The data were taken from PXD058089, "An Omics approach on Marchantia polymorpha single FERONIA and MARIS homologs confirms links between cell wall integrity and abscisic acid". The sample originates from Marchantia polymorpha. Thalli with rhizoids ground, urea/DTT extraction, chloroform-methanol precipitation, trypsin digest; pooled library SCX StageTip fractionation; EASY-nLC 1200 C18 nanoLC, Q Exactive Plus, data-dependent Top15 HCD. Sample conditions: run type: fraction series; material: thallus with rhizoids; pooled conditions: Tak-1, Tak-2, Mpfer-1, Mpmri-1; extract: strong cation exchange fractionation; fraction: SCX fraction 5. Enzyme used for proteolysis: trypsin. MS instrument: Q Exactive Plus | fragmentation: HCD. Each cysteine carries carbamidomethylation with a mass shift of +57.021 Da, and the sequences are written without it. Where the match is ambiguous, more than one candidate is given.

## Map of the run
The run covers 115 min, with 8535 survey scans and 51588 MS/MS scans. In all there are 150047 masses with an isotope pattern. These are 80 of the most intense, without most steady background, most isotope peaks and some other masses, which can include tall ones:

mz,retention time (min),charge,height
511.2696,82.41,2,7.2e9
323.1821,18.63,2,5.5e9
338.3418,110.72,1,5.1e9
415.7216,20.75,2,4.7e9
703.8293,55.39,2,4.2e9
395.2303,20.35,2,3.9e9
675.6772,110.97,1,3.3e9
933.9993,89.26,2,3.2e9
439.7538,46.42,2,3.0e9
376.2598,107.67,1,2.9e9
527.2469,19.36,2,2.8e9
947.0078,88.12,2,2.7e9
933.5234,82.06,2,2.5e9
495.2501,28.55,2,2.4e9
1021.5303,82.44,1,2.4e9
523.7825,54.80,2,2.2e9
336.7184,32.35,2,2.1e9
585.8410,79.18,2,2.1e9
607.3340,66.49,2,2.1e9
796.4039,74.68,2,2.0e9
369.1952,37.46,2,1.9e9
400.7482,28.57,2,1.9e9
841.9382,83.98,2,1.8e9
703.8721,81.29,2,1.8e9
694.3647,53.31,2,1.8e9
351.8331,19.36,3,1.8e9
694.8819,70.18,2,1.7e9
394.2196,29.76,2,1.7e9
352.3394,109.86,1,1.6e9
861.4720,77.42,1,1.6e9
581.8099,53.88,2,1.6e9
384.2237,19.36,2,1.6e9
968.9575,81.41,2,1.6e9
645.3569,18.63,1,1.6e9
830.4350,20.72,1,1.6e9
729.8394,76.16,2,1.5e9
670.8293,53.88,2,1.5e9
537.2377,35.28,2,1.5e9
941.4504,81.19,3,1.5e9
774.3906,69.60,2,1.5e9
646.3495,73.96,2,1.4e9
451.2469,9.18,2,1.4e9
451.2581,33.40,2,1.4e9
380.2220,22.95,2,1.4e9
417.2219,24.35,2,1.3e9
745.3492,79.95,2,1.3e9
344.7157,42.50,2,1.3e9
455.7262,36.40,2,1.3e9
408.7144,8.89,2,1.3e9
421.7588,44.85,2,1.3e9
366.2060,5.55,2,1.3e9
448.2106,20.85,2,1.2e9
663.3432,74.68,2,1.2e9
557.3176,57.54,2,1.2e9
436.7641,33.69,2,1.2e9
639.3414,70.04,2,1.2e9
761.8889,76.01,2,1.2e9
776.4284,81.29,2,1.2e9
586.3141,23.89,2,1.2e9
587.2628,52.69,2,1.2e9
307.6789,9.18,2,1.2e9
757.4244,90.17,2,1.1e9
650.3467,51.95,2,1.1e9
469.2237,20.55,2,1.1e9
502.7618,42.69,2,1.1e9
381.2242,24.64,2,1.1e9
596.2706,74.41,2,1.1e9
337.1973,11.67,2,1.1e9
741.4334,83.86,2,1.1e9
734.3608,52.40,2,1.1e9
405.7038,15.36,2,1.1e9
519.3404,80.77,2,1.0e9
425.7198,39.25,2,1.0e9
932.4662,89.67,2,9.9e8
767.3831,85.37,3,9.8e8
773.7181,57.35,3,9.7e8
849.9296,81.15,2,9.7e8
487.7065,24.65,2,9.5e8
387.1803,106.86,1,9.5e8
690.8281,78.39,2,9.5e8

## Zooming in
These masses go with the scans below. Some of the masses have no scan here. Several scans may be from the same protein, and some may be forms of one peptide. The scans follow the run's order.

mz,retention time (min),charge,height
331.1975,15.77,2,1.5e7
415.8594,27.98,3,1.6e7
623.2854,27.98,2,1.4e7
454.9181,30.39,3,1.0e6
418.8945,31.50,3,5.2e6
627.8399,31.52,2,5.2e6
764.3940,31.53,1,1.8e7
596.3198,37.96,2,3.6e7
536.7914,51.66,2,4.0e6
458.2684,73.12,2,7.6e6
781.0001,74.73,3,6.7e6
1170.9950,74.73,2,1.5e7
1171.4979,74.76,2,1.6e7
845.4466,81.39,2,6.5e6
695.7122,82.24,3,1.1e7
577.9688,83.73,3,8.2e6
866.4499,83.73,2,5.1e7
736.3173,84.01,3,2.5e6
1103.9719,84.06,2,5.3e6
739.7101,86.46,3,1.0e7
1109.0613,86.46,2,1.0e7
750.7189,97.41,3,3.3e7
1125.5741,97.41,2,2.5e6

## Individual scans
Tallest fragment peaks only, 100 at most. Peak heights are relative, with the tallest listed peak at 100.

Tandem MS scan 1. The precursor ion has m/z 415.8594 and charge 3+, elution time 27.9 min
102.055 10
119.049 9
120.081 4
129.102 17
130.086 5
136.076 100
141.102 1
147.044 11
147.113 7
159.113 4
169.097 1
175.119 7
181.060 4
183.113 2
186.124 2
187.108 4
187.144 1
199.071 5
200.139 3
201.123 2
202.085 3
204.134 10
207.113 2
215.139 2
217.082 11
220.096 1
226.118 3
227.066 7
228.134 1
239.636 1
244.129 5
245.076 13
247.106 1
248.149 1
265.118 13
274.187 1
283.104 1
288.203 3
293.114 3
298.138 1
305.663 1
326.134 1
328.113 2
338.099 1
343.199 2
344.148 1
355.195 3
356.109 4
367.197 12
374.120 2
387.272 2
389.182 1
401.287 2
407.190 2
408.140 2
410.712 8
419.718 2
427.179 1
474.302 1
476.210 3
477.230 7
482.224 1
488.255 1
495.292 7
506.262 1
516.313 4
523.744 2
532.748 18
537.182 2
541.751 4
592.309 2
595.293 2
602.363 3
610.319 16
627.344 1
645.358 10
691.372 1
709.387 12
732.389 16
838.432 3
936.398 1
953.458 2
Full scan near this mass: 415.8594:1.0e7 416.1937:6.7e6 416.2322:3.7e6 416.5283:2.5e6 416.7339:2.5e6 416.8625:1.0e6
Top candidate: YEDEVDKYGK
Est. probability: 0.99
Peaks accounted for:
102.055 → imm E
129.102 → y1-H2O
130.086 → y1-NH3
136.076 → imm Y
147.113 → y1
186.124 → y2-H2O
187.108 → y2-NH3
204.134 → y2
217.082 → int ED-CO
227.066 → int ED-H2O
239.636 → y4-NH3^2
244.129 → int DK
245.076 → int ED
248.149 → y4^2
265.118 → a2
293.114 → b2
305.663 → y5^2
343.199 → int VDK
355.195 → y6^2
356.109 → int EDE-H2O
367.197 → y3
374.120 → int EDE
407.190 → int DKY
408.140 → b3
410.712 → y7-H2O^2
419.718 → y7^2
477.230 → y8^2
495.292 → y4
506.262 → int VDKY
532.748 → y9-H2O^2
537.182 → b4
541.751 → y9^2
592.309 → y5-H2O
610.319 → y5
691.372 → y6-H2O
709.387 → y6
838.432 → y7
953.458 → y8

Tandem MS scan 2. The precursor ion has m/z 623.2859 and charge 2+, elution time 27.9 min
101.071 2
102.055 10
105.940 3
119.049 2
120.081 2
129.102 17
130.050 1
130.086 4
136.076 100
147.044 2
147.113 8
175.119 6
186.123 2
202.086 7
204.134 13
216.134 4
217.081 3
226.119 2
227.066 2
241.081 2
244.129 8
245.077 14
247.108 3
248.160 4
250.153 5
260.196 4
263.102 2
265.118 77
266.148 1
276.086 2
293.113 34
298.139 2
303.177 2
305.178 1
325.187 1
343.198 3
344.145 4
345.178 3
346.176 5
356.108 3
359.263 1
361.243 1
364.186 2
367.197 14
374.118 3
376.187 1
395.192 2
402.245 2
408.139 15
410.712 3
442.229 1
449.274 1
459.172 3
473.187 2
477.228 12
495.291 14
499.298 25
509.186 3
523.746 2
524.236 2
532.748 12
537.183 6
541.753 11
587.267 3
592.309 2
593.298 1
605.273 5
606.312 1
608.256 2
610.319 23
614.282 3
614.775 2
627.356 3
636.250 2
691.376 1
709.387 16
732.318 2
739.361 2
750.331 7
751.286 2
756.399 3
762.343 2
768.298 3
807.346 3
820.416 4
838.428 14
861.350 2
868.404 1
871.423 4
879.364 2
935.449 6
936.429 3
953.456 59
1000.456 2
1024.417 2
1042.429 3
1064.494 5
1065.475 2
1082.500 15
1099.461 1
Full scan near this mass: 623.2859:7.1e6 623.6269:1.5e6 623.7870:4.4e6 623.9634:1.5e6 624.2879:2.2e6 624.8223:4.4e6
The same neutral mass as scan 1, in a different charge state and at about the same time. Shared peaks include scan 1's y3, y4, y5, y6, y7, y8, y8^2 and y9^2.
Top candidate: YEDEVDKYGK
Est. probability: 0.99
Peaks accounted for:
102.055 → imm E
129.102 → y1-H2O
130.086 → y1-NH3
136.076 → imm Y
147.113 → y1
186.123 → y2-H2O
204.134 → y2
217.081 → int ED-CO
227.066 → int ED-H2O
244.129 → int DK
245.077 → int ED
265.118 → a2
293.113 → b2
343.198 → int VDK
344.145 → int DEV
356.108 → int EDE-H2O
367.197 → y3
374.118 → int EDE
408.139 → b3
410.712 → y7-H2O^2
459.172 → int DEVD
473.187 → int EDEV
477.228 → y8^2
495.291 → y4
509.186 → a4
532.748 → y9-H2O^2
537.183 → b4
541.753 → y9^2
592.309 → y5-H2O
593.298 → y5-NH3
608.256 → a5
610.319 → y5
614.282 → precursor-H2O^2
614.775 → precursor-NH3^2
636.250 → b5
691.376 → y6-H2O
709.387 → y6
820.416 → y7-H2O
838.428 → y7
879.364 → b7
935.449 → y8-H2O
936.429 → y8-NH3
953.456 → y8
1024.417 → b8-H2O
1042.429 → b8
1064.494 → y9-H2O
1065.475 → y9-NH3
1082.500 → y9
1099.461 → b9
Likely also present: SKEPPAEEEDEQPVQR/3 at m/z 623.29, with y1 175.119, b2 216.134, y2 303.177, b3 345.178, y3 402.245, b4 442.229, y4 499.298, y5 627.356, b7 739.361, y6 756.399, b8 868.404, y7 871.423

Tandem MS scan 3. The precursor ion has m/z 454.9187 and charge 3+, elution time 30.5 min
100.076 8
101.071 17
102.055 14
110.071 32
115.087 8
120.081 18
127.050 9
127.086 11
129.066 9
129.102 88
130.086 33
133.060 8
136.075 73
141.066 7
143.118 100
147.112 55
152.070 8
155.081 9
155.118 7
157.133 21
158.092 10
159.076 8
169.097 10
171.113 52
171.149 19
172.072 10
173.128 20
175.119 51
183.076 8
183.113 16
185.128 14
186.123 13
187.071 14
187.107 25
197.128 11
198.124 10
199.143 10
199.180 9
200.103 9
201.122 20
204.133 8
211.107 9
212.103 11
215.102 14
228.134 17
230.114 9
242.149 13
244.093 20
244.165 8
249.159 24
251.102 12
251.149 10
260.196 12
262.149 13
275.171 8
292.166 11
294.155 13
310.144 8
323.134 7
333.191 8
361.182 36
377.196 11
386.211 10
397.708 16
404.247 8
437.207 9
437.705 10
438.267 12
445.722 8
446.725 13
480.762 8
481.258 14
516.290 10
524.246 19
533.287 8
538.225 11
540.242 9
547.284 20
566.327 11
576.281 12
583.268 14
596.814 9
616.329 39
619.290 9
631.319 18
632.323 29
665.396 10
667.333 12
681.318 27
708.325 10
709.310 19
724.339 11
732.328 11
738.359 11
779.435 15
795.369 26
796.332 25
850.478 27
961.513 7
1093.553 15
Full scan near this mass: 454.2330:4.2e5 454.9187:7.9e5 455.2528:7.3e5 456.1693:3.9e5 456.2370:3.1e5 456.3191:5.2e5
Top candidate: VAVDQANVQYKK
Est. probability: 0.99
Peaks accounted for:
101.071 → imm Q
129.102 → y1-H2O
130.086 → y1-NH3
136.075 → imm Y
143.118 → a2
147.112 → y1
171.113 → b2
438.267 → y3
481.258 → y8-NH3^2
547.284 → y9^2
566.327 → y4
596.814 → y10^2
665.396 → y5
681.318 → b7-NH3
779.435 → y6
850.478 → y7
961.513 → y8-NH3
1093.553 → y9

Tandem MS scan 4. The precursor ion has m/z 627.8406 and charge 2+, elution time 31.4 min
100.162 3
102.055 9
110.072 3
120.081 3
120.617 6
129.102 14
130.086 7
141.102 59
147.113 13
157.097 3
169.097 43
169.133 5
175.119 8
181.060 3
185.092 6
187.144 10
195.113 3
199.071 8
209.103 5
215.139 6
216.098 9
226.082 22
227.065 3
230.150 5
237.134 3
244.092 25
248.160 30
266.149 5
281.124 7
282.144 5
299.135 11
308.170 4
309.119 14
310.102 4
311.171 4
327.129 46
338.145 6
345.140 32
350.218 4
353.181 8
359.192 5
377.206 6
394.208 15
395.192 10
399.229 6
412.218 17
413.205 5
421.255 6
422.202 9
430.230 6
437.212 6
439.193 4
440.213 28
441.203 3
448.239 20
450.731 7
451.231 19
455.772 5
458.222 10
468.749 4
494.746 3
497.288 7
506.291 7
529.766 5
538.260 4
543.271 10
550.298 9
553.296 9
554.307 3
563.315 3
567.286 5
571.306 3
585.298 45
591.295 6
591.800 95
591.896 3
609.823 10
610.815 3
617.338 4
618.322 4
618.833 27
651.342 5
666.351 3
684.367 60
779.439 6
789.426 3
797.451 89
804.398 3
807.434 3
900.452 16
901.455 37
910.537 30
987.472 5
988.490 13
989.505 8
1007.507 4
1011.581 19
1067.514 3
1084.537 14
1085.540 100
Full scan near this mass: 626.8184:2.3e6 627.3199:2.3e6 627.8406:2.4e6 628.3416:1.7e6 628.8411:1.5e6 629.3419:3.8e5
Top candidate: ENTIIVHAETK
Est. probability: 0.99
Peaks accounted for:
102.055 → a1
110.072 → imm H
129.102 → y1-H2O
130.086 → y1-NH3
147.113 → y1
187.144 → int TI-CO
209.103 → int HA
215.139 → int TI
216.098 → a2
226.082 → b2-H2O
227.065 → b2-NH3
230.150 → y2-H2O
237.134 → int VH
244.092 → b2
248.160 → y2
308.170 → int VHA
327.129 → b3-H2O
338.145 → int HAE
345.140 → b3
350.218 → int IVH
359.192 → y3-H2O
377.206 → y3
399.229 → y7^2
421.255 → int IVHA
430.230 → y4-H2O
437.212 → int VHAE
439.193 → int HAET
440.213 → b4-H2O
448.239 → y4
455.772 → y8^2
458.222 → b4
497.288 → y9-H2O^2
506.291 → y9^2
553.296 → b5-H2O
554.307 → y10-H2O^2
563.315 → y10^2
567.286 → y5-H2O
571.306 → b5
585.298 → y5
618.833 → precursor-H2O^2
666.351 → y6-H2O
684.367 → y6
779.439 → y7-H2O
789.426 → b7-H2O
797.451 → y7
807.434 → b7
910.537 → y8
989.505 → b9-H2O
1007.507 → b9
1011.581 → y9

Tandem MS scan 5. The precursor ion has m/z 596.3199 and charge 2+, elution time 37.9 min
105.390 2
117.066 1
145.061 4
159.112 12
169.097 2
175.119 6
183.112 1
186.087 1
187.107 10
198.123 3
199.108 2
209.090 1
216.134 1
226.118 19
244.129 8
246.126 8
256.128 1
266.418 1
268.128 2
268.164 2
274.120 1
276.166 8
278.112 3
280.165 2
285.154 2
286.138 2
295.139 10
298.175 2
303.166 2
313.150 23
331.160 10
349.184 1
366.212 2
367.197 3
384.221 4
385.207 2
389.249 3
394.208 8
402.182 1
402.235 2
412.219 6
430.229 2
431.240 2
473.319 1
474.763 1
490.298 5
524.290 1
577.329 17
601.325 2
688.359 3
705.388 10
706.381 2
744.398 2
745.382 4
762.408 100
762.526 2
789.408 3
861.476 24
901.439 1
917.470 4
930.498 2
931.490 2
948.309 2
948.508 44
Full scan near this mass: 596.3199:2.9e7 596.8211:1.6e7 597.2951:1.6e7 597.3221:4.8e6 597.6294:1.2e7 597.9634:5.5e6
Top candidate: GSVSVGQSTLTR
Est. probability: 0.99
Peaks accounted for:
117.066 → a2
145.061 → b2
159.112 → int SV-CO
169.097 → int SV-H2O
175.119 → y1
186.087 → int GQ
187.107 → int SV
216.134 → a3
226.118 → b3-H2O
244.129 → b3
276.166 → y2
285.154 → int VGQ
303.166 → a4
313.150 → b4-H2O
331.160 → b4
389.249 → y3
402.235 → a5
412.219 → b5-H2O
430.229 → b5
431.240 → y8^2
490.298 → y4
524.290 → y10^2
577.329 → y5
688.359 → y6-NH3
705.388 → y6
744.398 → y7-H2O
745.382 → y7-NH3
762.408 → y7
861.476 → y8
930.498 → y9-H2O
931.490 → y9-NH3
948.508 → y9

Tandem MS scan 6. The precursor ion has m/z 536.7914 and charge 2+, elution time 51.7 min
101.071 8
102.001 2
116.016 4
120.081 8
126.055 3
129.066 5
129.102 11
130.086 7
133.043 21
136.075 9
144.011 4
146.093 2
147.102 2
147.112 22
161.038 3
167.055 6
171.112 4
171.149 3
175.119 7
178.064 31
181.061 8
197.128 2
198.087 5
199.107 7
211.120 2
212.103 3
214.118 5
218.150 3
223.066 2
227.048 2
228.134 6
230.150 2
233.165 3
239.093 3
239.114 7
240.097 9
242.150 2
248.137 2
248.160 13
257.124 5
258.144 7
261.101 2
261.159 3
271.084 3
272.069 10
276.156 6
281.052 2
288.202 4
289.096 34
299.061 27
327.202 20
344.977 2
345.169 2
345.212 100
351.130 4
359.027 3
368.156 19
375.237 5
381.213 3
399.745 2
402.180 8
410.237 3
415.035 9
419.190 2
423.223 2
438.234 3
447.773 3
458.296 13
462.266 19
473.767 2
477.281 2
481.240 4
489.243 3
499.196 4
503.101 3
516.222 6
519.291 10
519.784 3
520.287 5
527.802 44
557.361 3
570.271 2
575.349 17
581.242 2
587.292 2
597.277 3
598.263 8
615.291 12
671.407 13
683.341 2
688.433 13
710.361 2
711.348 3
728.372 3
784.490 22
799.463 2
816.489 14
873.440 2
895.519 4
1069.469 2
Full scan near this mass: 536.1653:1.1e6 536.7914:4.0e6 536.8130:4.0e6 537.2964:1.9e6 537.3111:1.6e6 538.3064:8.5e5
Top candidate: CQLNVIPTK
Est. probability: 0.90
Peaks accounted for:
101.071 → imm Q
129.102 → y1-H2O
130.086 → y1-NH3
133.043 → a1
147.112 → y1
171.112 → int PT-CO
199.107 → int PT
214.118 → int NV
228.134 → int LN
230.150 → y2-H2O
242.150 → int QL
248.160 → y2
261.101 → a2
271.084 → b2-H2O
272.069 → b2-NH3
289.096 → b2
327.202 → y3-H2O
345.212 → y3
402.180 → b3
447.773 → y8-H2O^2
458.296 → y4
499.196 → b4-NH3
516.222 → b4
557.361 → y5
587.292 → a5
597.277 → b5-H2O
598.263 → b5-NH3
615.291 → b5
671.407 → y6
710.361 → b6-H2O
711.348 → b6-NH3
728.372 → b6
784.490 → y7
895.519 → y8-NH3
Likely also present: QQQLLSSIR/2 at m/z 536.81, with y1 175.119, b2 257.124, y2 288.202, y3 375.237, y4 462.266, y5 575.349, y6 688.433, y7 816.489

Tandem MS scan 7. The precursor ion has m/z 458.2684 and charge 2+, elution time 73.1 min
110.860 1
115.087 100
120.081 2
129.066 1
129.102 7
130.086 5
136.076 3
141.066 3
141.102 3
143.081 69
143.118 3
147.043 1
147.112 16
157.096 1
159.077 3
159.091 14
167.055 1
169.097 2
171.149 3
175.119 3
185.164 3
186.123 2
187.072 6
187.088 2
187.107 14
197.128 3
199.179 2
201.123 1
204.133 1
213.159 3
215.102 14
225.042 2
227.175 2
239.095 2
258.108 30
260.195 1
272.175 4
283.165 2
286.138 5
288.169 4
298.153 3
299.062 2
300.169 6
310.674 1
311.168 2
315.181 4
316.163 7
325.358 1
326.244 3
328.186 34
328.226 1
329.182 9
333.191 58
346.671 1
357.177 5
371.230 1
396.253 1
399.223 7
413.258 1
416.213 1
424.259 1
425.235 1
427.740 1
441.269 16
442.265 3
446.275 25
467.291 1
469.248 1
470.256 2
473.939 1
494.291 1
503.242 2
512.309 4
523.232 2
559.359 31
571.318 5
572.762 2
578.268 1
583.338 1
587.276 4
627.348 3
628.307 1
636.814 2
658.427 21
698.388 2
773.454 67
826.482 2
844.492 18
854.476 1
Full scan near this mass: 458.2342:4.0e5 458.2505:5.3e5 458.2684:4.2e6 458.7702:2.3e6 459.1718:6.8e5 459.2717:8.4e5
Top candidate: AADVLLWK
Est. probability: 0.99
Peaks accounted for:
115.087 → a2
129.102 → y1-H2O
130.086 → y1-NH3
143.081 → b2
147.112 → y1
159.077 → int AD-CO
159.091 → imm W
185.164 → int VL-CO
187.072 → int AD
187.107 → int DV-CO
199.179 → int LL-CO
213.159 → int VL
215.102 → int DV
227.175 → int LL
258.108 → b3
272.175 → int LW-CO
286.138 → int ADV
300.169 → int LW
315.181 → y2-H2O
316.163 → y2-NH3
326.244 → int VLL
328.186 → int DVL
329.182 → a4
333.191 → y2
357.177 → b4
399.223 → int ADVL
441.269 → int DVLL
442.265 → a5
446.275 → y3
470.256 → b5
559.359 → y4
583.338 → b6
658.427 → y5
773.454 → y6
826.482 → y7-H2O
844.492 → y7

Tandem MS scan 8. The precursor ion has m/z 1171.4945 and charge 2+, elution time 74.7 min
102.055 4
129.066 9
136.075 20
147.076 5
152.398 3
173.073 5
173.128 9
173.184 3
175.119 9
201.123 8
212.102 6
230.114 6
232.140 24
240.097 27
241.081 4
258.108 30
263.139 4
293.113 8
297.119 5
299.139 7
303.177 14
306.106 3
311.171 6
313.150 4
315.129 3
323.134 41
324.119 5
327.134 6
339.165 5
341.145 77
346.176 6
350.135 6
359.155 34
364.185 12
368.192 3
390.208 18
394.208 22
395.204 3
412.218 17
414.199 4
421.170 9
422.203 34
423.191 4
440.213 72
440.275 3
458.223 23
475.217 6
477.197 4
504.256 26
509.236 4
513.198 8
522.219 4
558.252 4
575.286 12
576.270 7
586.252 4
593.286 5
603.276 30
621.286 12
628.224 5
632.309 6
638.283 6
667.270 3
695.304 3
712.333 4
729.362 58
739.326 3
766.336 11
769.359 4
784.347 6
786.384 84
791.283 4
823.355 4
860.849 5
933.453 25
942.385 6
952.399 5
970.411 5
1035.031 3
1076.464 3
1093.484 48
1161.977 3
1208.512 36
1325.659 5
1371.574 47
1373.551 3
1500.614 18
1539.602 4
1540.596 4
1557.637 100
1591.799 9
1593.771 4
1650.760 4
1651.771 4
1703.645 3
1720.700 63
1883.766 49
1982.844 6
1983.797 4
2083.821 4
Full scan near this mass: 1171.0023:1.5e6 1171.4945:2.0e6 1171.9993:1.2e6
Top candidate: EQTVYYGEYDCFGPGANSAGR isolated at M+1
Est. probability: 0.99
Peaks accounted for:
102.055 → a1
129.066 → int GA
136.075 → imm Y
173.128 → int TV-CO
175.119 → y1
201.123 → int TV
212.102 → int GPG
230.114 → a2
232.140 → y2
240.097 → b2-H2O
241.081 → b2-NH3
258.108 → b2
263.139 → int VY
293.113 → int EY
299.139 → int YY-CO
303.177 → y3
327.134 → int YY
341.145 → b3-H2O
346.176 → int TVY-H2O
350.135 → int YGE
359.155 → b3
364.185 → int TVY
390.208 → y4
440.213 → b4-H2O
458.223 → b4
504.256 → y5
513.198 → int YYGE
575.286 → y6
603.276 → b5-H2O
621.286 → b5
632.309 → y7
712.333 → y8-NH3
729.362 → y8
766.336 → b6-H2O
769.359 → y9-NH3
784.347 → b6
786.384 → y9
823.355 → b7-H2O
860.849 → y16^2
933.453 → y10
942.385 → y17^2
952.399 → b8-H2O
970.411 → b8
1076.464 → y11-NH3
1093.484 → y11
1161.977 → precursor-H2O^2
1208.512 → y12
1371.574 → y13
1500.614 → y14
1540.596 → y15-NH3
1557.637 → y15
1720.700 → y16
1883.766 → y17
1982.844 → y18

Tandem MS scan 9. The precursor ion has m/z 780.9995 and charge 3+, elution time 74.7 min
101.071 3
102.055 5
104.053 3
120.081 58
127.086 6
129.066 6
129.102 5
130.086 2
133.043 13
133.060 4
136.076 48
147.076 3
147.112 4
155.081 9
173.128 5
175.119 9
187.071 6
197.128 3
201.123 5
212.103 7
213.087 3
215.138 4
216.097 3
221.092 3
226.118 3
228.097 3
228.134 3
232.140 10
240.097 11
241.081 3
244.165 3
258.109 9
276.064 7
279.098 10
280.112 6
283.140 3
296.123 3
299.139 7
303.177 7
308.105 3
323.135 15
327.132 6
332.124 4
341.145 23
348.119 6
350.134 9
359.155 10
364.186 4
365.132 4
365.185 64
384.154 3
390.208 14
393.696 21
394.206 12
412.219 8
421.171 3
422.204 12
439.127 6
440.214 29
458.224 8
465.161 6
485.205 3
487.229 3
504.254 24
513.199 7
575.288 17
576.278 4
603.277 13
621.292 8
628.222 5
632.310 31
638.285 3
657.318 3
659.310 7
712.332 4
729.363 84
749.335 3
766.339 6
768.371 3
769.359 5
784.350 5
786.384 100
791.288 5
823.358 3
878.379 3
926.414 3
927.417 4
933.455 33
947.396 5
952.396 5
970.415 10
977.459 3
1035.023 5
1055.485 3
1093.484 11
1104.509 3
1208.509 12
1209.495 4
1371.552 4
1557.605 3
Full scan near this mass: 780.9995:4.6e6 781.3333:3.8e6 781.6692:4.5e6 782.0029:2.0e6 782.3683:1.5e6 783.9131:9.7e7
Top candidate: EQTVYYGEYDCFGPGANSAGR
Est. probability: 0.99
Peaks accounted for:
101.071 → imm Q
102.055 → a1
120.081 → imm F
127.086 → int GP-CO
129.066 → int GA
133.043 → imm C(cam)
136.076 → imm Y
155.081 → int GP
173.128 → int TV-CO
175.119 → y1
187.071 → int GE
201.123 → int TV
212.103 → int GPG
216.097 → int SAG
221.092 → int YG
226.118 → int PGA
232.140 → y2
240.097 → b2-H2O
241.081 → b2-NH3
258.109 → b2
276.064 → int DC
279.098 → int YD
280.112 → int CF-CO
283.140 → int GPGA
299.139 → int YY-CO
303.177 → y3
308.105 → int CF
327.132 → int YY
332.124 → int YGE-H2O
341.145 → b3-H2O
350.134 → int YGE
359.155 → b3
364.186 → int TVY
365.185 → y8^2
384.154 → int YYG
390.208 → y4
393.696 → y9^2
439.127 → int YDC
440.214 → b4-H2O
458.224 → b4
465.161 → int GEYD
487.229 → y5-NH3
504.254 → y5
513.199 → int YYGE
575.288 → y6
603.277 → b5-H2O
621.292 → b5
632.310 → y7
712.332 → y8-NH3
729.363 → y8
766.339 → b6-H2O
768.371 → y9-H2O
769.359 → y9-NH3
784.350 → b6
786.384 → y9
823.358 → b7-H2O
933.455 → y10
952.396 → b8-H2O
970.415 → b8
1093.484 → y11
1208.509 → y12

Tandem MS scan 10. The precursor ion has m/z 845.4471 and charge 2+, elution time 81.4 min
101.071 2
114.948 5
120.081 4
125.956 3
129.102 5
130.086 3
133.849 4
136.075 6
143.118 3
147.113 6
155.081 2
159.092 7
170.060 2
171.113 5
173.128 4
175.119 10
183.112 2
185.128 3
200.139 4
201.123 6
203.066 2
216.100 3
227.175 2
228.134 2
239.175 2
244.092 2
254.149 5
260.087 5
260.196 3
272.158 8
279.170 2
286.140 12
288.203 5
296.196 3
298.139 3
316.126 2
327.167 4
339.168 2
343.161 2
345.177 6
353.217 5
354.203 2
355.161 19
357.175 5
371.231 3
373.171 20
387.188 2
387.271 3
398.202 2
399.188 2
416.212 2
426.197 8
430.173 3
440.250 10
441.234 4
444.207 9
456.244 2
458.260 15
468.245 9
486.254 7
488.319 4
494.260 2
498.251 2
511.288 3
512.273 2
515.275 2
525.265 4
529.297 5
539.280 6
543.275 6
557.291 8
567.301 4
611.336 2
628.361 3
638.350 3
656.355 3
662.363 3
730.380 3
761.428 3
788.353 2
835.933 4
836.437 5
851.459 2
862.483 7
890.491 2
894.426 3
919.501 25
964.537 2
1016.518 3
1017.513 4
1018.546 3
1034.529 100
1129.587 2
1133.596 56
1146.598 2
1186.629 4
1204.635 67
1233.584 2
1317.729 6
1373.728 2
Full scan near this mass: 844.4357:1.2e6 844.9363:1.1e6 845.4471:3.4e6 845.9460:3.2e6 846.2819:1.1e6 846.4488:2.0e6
Top candidate: LGDSIAVN[Deamidated]GTCLTVIR
Est. probability: 0.99
Peaks accounted for:
143.118 → a2
171.113 → b2
173.128 → int SI-CO
175.119 → y1
183.112 → int SI-H2O
185.128 → int IA
201.123 → int SI
203.066 → int DS
254.149 → int SIA-H2O
260.087 → int GDS
272.158 → int SIA
286.140 → b3
288.203 → y2
343.161 → int AVN[Deamidated]G
345.177 → a4
355.161 → b4-H2O
371.231 → int SIAV
373.171 → b4
387.188 → int DSIA
387.271 → y3
458.260 → a5
468.245 → b5-H2O
486.254 → b5
488.319 → y4
529.297 → a6
539.280 → b6-H2O
557.291 → b6
567.301 → y10^2
628.361 → a7
638.350 → b7-H2O
656.355 → b7
761.428 → y6
836.437 → precursor-H2O^2
862.483 → y7
919.501 → y8
1016.518 → y9-H2O
1017.513 → y9-H2O 13C
1034.529 → y9
1133.596 → y10
1186.629 → y11-H2O
1204.635 → y11
1317.729 → y12

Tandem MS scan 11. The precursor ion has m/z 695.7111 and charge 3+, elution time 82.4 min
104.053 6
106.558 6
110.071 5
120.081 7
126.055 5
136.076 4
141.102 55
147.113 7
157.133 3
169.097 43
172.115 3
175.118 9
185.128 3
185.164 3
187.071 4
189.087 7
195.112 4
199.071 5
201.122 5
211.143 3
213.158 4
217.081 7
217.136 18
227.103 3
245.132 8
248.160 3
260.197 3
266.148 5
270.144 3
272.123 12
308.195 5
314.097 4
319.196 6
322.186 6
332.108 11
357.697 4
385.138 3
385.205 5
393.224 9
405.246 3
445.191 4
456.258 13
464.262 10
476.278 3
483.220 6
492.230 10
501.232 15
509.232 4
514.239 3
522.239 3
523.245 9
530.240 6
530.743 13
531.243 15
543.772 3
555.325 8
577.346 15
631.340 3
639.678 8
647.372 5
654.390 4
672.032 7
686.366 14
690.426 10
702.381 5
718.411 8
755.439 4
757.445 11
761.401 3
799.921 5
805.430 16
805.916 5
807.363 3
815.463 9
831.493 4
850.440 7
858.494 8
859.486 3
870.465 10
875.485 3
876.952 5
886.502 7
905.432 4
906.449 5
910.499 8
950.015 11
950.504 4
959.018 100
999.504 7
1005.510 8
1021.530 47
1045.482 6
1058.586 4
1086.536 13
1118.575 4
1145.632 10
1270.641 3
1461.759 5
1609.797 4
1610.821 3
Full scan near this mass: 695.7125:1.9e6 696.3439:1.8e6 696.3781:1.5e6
Top candidate: APPPLPELALSEDTVVHTAK
Est. probability: 0.99
Peaks accounted for:
110.071 → imm H
141.102 → a2
147.113 → y1
157.133 → int LA-CO
169.097 → b2
185.128 → int LA
189.087 → int SE-CO
195.112 → int PP
199.071 → int SE-H2O
201.122 → y2-NH3
211.143 → int PL
217.081 → int SE
227.103 → int PE
266.148 → b3
308.195 → int PPL
314.097 → int SED-H2O
319.196 → y3
332.108 → int SED
405.246 → int PPPL
445.191 → int LSED
456.258 → y4
476.278 → b5
543.772 → y10^2
555.325 → y5
631.340 → int PPPLPE
639.678 → y18^3
647.372 → int PPLPEL
654.390 → y6
672.032 → y19^3
702.381 → b7
755.439 → y7
805.430 → y15^2
815.463 → b8
870.465 → y8
886.502 → b9
910.499 → y17^2
950.015 → y18-H2O^2
950.504 → y18-NH3^2
959.018 → y18^2
999.504 → y9
1086.536 → y10

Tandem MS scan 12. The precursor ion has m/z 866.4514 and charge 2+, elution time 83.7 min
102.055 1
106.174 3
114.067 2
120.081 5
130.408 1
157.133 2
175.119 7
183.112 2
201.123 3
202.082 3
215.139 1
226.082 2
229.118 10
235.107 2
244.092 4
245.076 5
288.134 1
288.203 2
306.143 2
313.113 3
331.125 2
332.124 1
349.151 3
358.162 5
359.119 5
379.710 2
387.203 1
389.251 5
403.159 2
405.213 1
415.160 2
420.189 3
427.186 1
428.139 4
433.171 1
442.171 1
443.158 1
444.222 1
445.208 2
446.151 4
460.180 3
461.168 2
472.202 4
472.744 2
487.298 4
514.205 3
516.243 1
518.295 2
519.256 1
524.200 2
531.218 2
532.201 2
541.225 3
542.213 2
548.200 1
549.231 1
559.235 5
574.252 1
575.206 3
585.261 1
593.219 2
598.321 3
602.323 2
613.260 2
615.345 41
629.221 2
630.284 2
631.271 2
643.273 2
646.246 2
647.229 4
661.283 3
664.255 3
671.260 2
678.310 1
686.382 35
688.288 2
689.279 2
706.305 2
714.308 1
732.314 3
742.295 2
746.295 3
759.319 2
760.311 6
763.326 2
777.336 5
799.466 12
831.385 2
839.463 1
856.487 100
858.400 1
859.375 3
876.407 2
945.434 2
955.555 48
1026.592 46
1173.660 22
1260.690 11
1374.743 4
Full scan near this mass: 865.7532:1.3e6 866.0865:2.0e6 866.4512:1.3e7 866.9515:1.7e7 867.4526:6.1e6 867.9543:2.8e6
Top candidate: LDENSFAVGLAPETLR
Est. probability: 0.99
Peaks accounted for:
102.055 → imm E
120.081 → imm F
175.119 → y1
201.123 → a2
202.082 → int NS
215.139 → int TL
226.082 → int EN-H2O
229.118 → b2
235.107 → int SF
244.092 → int EN
245.076 → int DE
288.134 → int SFA-H2O
288.203 → y2
306.143 → int SFA
313.113 → int ENS-H2O
331.125 → int ENS
349.151 → int NSF
358.162 → b3
359.119 → int DEN
389.251 → y3
405.213 → int SFAV
420.189 → int NSFA
446.151 → int DENS
472.202 → b4
518.295 → y4
541.225 → b5-H2O
542.213 → b5-NH3
559.235 → b5
598.321 → y5-NH3
615.345 → y5
678.310 → a6
686.382 → y6
688.288 → b6-H2O
689.279 → b6-NH3
706.305 → b6
760.311 → b7-NH3
777.336 → b7
799.466 → y7
839.463 → y8-NH3
856.487 → y8
858.400 → b8-H2O
859.375 → b8-NH3
876.407 → b8
955.555 → y9
1026.592 → y10
1173.660 → y11
1260.690 → y12
1374.743 → y13

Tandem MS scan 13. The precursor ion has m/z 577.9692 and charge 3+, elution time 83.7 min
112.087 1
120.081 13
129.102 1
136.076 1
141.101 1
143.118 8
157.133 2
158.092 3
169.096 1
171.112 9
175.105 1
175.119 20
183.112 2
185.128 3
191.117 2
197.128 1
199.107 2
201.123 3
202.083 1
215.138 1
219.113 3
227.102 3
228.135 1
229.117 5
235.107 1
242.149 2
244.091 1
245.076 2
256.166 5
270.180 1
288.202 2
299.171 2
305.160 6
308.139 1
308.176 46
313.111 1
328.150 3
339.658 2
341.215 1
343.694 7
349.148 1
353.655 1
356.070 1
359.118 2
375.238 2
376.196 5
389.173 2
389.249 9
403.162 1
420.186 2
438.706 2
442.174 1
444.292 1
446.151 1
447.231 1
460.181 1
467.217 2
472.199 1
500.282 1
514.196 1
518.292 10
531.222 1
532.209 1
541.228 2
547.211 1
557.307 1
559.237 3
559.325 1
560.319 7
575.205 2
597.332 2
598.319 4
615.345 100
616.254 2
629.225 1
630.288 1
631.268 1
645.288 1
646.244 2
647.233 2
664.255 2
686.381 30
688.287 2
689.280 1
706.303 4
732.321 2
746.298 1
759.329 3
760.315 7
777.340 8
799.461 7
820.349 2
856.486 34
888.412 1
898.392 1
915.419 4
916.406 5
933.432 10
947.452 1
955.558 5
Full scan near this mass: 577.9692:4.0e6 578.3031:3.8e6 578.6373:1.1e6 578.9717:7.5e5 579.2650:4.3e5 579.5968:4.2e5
The same neutral mass as scan 12, at another charge and at about the same time. Shared peaks include scan 12's y2, y3, y4, y5, y6, y7, y8 and y9.
Top candidate: LDENSFAVGLAPETLR
Est. probability: 0.99
Peaks accounted for:
112.087 → imm R-NH3
120.081 → imm F
141.101 → int AP-CO
143.118 → int AV-CO
157.133 → int LA-CO
158.092 → y1-NH3
169.096 → int AP
171.112 → int AV
175.119 → y1
185.128 → int LA
191.117 → int FA-CO
197.128 → int TL-H2O
199.107 → int PE-CO
201.123 → a2
202.083 → int NS
215.138 → int TL
219.113 → int FA
227.102 → int PE
228.135 → int AVG
229.117 → b2
235.107 → int SF
242.149 → int GLA
244.091 → int EN
245.076 → int DE
270.180 → int VGL
288.202 → y2
299.171 → y5-H2O^2
308.176 → y5^2
328.150 → int PET
341.215 → int AVGL
343.694 → y6^2
349.148 → int NSF
359.118 → int DEN
389.249 → y3
420.186 → int NSFA
446.151 → int DENS
472.199 → b4
500.282 → y4-H2O
518.292 → y4
541.228 → b5-H2O
559.237 → b5
597.332 → y5-H2O
598.319 → y5-NH3
615.345 → y5
686.381 → y6
688.287 → b6-H2O
689.280 → b6-NH3
706.303 → b6
759.329 → b7-H2O
760.315 → b7-NH3
777.340 → b7
799.461 → y7
856.486 → y8
915.419 → b9-H2O
916.406 → b9-NH3
933.432 → b9
955.558 → y9

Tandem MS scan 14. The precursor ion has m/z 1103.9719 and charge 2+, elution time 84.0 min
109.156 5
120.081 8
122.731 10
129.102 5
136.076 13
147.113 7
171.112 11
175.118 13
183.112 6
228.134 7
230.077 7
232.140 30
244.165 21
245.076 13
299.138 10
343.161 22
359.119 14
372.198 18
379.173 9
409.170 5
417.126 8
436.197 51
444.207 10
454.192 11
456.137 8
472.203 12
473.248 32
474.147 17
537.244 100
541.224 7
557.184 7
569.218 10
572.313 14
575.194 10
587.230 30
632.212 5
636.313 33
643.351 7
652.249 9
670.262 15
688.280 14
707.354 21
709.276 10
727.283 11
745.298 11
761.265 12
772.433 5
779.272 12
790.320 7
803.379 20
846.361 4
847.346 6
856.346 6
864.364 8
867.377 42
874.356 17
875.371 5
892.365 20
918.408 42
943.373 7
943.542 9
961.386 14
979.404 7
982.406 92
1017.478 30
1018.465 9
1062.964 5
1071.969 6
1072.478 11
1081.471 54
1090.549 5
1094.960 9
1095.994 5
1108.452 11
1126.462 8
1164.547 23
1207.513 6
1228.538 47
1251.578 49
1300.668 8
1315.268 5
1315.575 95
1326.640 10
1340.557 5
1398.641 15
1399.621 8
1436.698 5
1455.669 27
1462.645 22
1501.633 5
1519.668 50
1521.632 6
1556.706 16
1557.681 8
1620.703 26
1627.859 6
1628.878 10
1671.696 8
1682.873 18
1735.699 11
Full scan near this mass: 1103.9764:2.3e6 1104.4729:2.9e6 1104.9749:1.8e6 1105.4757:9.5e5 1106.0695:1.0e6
Top candidate: LGGDEDTGFSFVDCAVTGM[Oxidation]GR
Est. probability: 0.99
Peaks accounted for:
120.081 → imm F
171.112 → b2
175.118 → y1
228.134 → b3
230.077 → int GGD
232.140 → y2
245.076 → int DE
343.161 → b4
359.119 → int GGDE
372.198 → y4-CH4SO
379.173 → y3
417.126 → int GDED
436.197 → y4
444.207 → a5
454.192 → b5-H2O
472.203 → b5
473.248 → y5-CH4SO
537.244 → y5
569.218 → b6-H2O
572.313 → y6-CH4SO
587.230 → b6
636.313 → y6
643.351 → y7-CH4SO
670.262 → b7-H2O
688.280 → b7
707.354 → y7
727.283 → b8-H2O
745.298 → b8
803.379 → y8-CH4SO
867.377 → y8
874.356 → b9-H2O
892.365 → b9
918.408 → y9-CH4SO
961.386 → b10-H2O
979.404 → b10
982.406 → y9
1017.478 → y10-CH4SO
1071.969 → precursor-CH4SO^2
1072.478 → precursor-CH4SO^2 13C
1081.471 → y10
1094.960 → precursor-H2O^2
1108.452 → b11-H2O
1126.462 → b11
1164.547 → y11-CH4SO
1207.513 → b12-H2O
1228.538 → y11
1251.578 → y12-CH4SO
1315.575 → y12
1340.557 → b13
1398.641 → y13-CH4SO
1455.669 → y14-CH4SO
1462.645 → y13
1519.668 → y14
1556.706 → y15-CH4SO
1620.703 → y15

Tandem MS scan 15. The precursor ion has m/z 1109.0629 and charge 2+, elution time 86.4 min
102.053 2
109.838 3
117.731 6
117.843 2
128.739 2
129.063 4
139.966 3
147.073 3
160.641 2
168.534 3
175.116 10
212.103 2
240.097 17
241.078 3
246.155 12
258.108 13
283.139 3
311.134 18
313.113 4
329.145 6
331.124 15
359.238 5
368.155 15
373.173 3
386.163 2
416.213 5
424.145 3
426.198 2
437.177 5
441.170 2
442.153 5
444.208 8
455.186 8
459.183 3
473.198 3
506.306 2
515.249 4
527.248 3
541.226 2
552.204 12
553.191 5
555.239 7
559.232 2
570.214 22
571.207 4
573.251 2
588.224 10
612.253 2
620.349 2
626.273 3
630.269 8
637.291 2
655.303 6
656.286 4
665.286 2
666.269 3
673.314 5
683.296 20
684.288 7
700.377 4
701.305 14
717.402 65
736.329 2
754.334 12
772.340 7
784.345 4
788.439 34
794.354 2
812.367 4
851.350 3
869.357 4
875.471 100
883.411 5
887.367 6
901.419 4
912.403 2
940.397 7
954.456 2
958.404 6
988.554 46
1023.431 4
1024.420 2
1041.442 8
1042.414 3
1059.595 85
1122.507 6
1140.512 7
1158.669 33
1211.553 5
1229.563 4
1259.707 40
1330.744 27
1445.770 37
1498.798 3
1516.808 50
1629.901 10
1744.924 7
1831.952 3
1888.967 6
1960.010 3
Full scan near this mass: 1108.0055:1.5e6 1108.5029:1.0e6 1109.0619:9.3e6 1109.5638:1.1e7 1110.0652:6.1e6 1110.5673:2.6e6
Top candidate: EQAGSDIADATVAISAPNFIAR
Est. probability: 0.99
Peaks accounted for:
102.053 → a1
175.116 → y1
212.103 → int PN
240.097 → b2-H2O
241.078 → b2-NH3
246.155 → y2
258.108 → b2
283.139 → int APN
311.134 → b3-H2O
329.145 → b3
331.124 → int AGSD
359.238 → y3
368.155 → b4-H2O
373.173 → int GSDI
386.163 → b4
455.186 → b5-H2O
473.198 → b5
506.306 → y4
570.214 → b6-H2O
588.224 → b6
620.349 → y5
673.314 → a7
683.296 → b7-H2O
684.288 → b7-NH3
700.377 → y6-NH3
701.305 → b7
717.402 → y6
754.334 → b8-H2O
772.340 → b8
788.439 → y7
869.357 → b9-H2O
875.471 → y8
887.367 → b9
940.397 → b10-H2O
958.404 → b10
988.554 → y9
1041.442 → b11-H2O
1059.595 → y10
1140.512 → b12-H2O
1158.669 → y11
1211.553 → b13-H2O
1229.563 → b13
1259.707 → y12
1330.744 → y13
1445.770 → y14
1498.798 → y15-H2O
1516.808 → y15
1629.901 → y16
1744.924 → y17
1831.952 → y18
1888.967 → y19
1960.010 → y20

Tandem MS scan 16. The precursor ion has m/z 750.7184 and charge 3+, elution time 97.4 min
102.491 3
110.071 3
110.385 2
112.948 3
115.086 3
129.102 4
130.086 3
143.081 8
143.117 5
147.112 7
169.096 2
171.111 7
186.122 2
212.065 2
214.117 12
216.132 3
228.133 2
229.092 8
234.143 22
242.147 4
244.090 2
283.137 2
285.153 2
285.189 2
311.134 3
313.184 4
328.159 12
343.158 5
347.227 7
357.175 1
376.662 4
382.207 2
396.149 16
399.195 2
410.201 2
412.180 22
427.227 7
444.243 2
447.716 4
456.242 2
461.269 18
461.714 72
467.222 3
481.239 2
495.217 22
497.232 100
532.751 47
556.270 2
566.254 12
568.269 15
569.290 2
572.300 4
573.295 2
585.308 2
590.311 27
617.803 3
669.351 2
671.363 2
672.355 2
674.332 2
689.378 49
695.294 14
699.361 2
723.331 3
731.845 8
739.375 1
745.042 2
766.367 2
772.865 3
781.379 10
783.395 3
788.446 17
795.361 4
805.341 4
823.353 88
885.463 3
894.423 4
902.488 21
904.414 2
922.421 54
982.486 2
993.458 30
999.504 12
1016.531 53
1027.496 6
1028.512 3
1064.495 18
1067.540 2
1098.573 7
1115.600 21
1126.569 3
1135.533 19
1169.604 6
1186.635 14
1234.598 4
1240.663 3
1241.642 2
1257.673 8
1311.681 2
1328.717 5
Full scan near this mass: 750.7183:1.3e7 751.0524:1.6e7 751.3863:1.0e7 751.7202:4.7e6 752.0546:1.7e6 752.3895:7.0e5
Top candidate: [Acetyl]-SEHVAEGAVAAAVNNVVENLSK
Est. probability: 0.99
Peaks accounted for:
110.071 → imm H
115.086 → int AA-CO
129.102 → y1-H2O
130.086 → y1-NH3
143.081 → int AA
143.117 → int VA-CO
147.112 → y1
171.111 → int VA
186.122 → int VN-CO
214.117 → int VN
216.132 → y2-H2O
228.133 → int NL
229.092 → int NN
234.143 → y2
242.147 → int AVA
244.090 → int EN
285.153 → int AVN
313.184 → int NVV
328.159 → int VNN
343.158 → int VEN
347.227 → y3
357.175 → int ENL
376.662 → b7^2
396.149 → b3
399.195 → int AVNN
412.180 → b8^2
427.227 → int VNNV
444.243 → y4-NH3
456.242 → int VENL
461.269 → y4
461.714 → b9^2
467.222 → a4
495.217 → b4
497.232 → b10^2
532.751 → b11^2
566.254 → b5
568.269 → b12^2
572.300 → y5-H2O
585.308 → y11-NH3^2
590.311 → y5
617.803 → b13^2
671.363 → y6-H2O
672.355 → y6-NH3
689.378 → y6
695.294 → b6
723.331 → b15-NH3^2
731.845 → b15^2
745.042 → precursor-NH3^3
772.865 → b16-NH3^2
781.379 → b16^2
788.446 → y7
795.361 → a8
805.341 → b8-H2O
823.353 → b8
885.463 → y8-NH3
894.423 → a9
902.488 → y8
904.414 → b9-H2O
922.421 → b9
993.458 → b10
999.504 → y9-NH3
1016.531 → y9
1064.495 → b11
1098.573 → y10-NH3
1115.600 → y10
1135.533 → b12
1169.604 → y11-NH3
1186.635 → y11
1234.598 → b13
1257.673 → y12
1311.681 → y13-NH3
1328.717 → y13

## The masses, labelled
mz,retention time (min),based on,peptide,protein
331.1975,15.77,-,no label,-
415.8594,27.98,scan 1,YEDEVDKYGK,Reticulon-like protein (A0AAF6BN29)
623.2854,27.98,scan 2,YEDEVDKYGK,Reticulon-like protein (A0AAF6BN29)
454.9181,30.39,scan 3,VAVDQANVQYKK,Reticulon-like protein (A0AAF6BN29)
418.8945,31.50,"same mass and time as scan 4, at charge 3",ENTIIVHAETK,pectinesterase (A0A176WSB1)
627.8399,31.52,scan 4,ENTIIVHAETK,pectinesterase (A0A176WSB1)
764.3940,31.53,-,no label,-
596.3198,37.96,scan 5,GSVSVGQSTLTR,petB
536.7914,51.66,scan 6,CQLNVIPTK,pectinesterase (A0A176WSB1)
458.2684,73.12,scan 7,AADVLLWK,Reticulon-like protein (A0AAF6BN29)
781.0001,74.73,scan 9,EQTVYYGEYDCFGPGANSAGR,pectinesterase (A0A176WSB1)
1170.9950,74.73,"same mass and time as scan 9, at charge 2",EQTVYYGEYDCFGPGANSAGR,pectinesterase (A0A176WSB1)
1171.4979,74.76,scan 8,EQTVYYGEYDCFGPGANSAGR isolated at M+1,pectinesterase (A0A176WSB1)
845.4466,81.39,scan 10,LGDSIAVN[Deamidated]GTCLTVIR,Riboflavin synthase (A0A176VIZ5)
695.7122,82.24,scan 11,APPPLPELALSEDTVVHTAK,Reticulon-like protein (A0AAF6BN29)
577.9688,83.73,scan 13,LDENSFAVGLAPETLR,Riboflavin synthase (A0A176VIZ5)
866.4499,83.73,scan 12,LDENSFAVGLAPETLR,Riboflavin synthase (A0A176VIZ5)
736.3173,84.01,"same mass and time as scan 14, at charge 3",LGGDEDTGFSFVDCAVTGM[Oxidation]GR,pectinesterase (A0A176WSB1)
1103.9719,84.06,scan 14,LGGDEDTGFSFVDCAVTGM[Oxidation]GR,pectinesterase (A0A176WSB1)
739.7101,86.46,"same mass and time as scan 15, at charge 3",EQAGSDIADATVAISAPNFIAR,pectinesterase (A0A176WSB1)
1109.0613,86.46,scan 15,EQAGSDIADATVAISAPNFIAR,pectinesterase (A0A176WSB1)
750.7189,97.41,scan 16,[Acetyl]-SEHVAEGAVAAAVNNVVENLSK,Reticulon-like protein (A0AAF6BN29)
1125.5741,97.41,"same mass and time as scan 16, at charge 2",[Acetyl]-SEHVAEGAVAAAVNNVVENLSK,Reticulon-like protein (A0AAF6BN29)

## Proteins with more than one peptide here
- Scans 1, 2, 3, 7, 11 and 16: 5 peptides of Reticulon-like protein (Mp_6g03260, A0AAF6BN29). These scans cover residues 2-23, 57-64, 118-137 and 202-223 of its 243 residues.
- Scans 4, 6, 8, 9, 14 and 15: 5 peptides of pectinesterase (AXG93_2587s1480, A0A176WSB1). These scans cover residues 152-184, 260-268, 278-298 and 336-356 of its 384 residues.
- Scans 10, 12 and 13: 2 peptides of Riboflavin synthase (AXG93_3256s1560, A0A176VIZ5). These scans cover residues 128-159 of its 554 residues.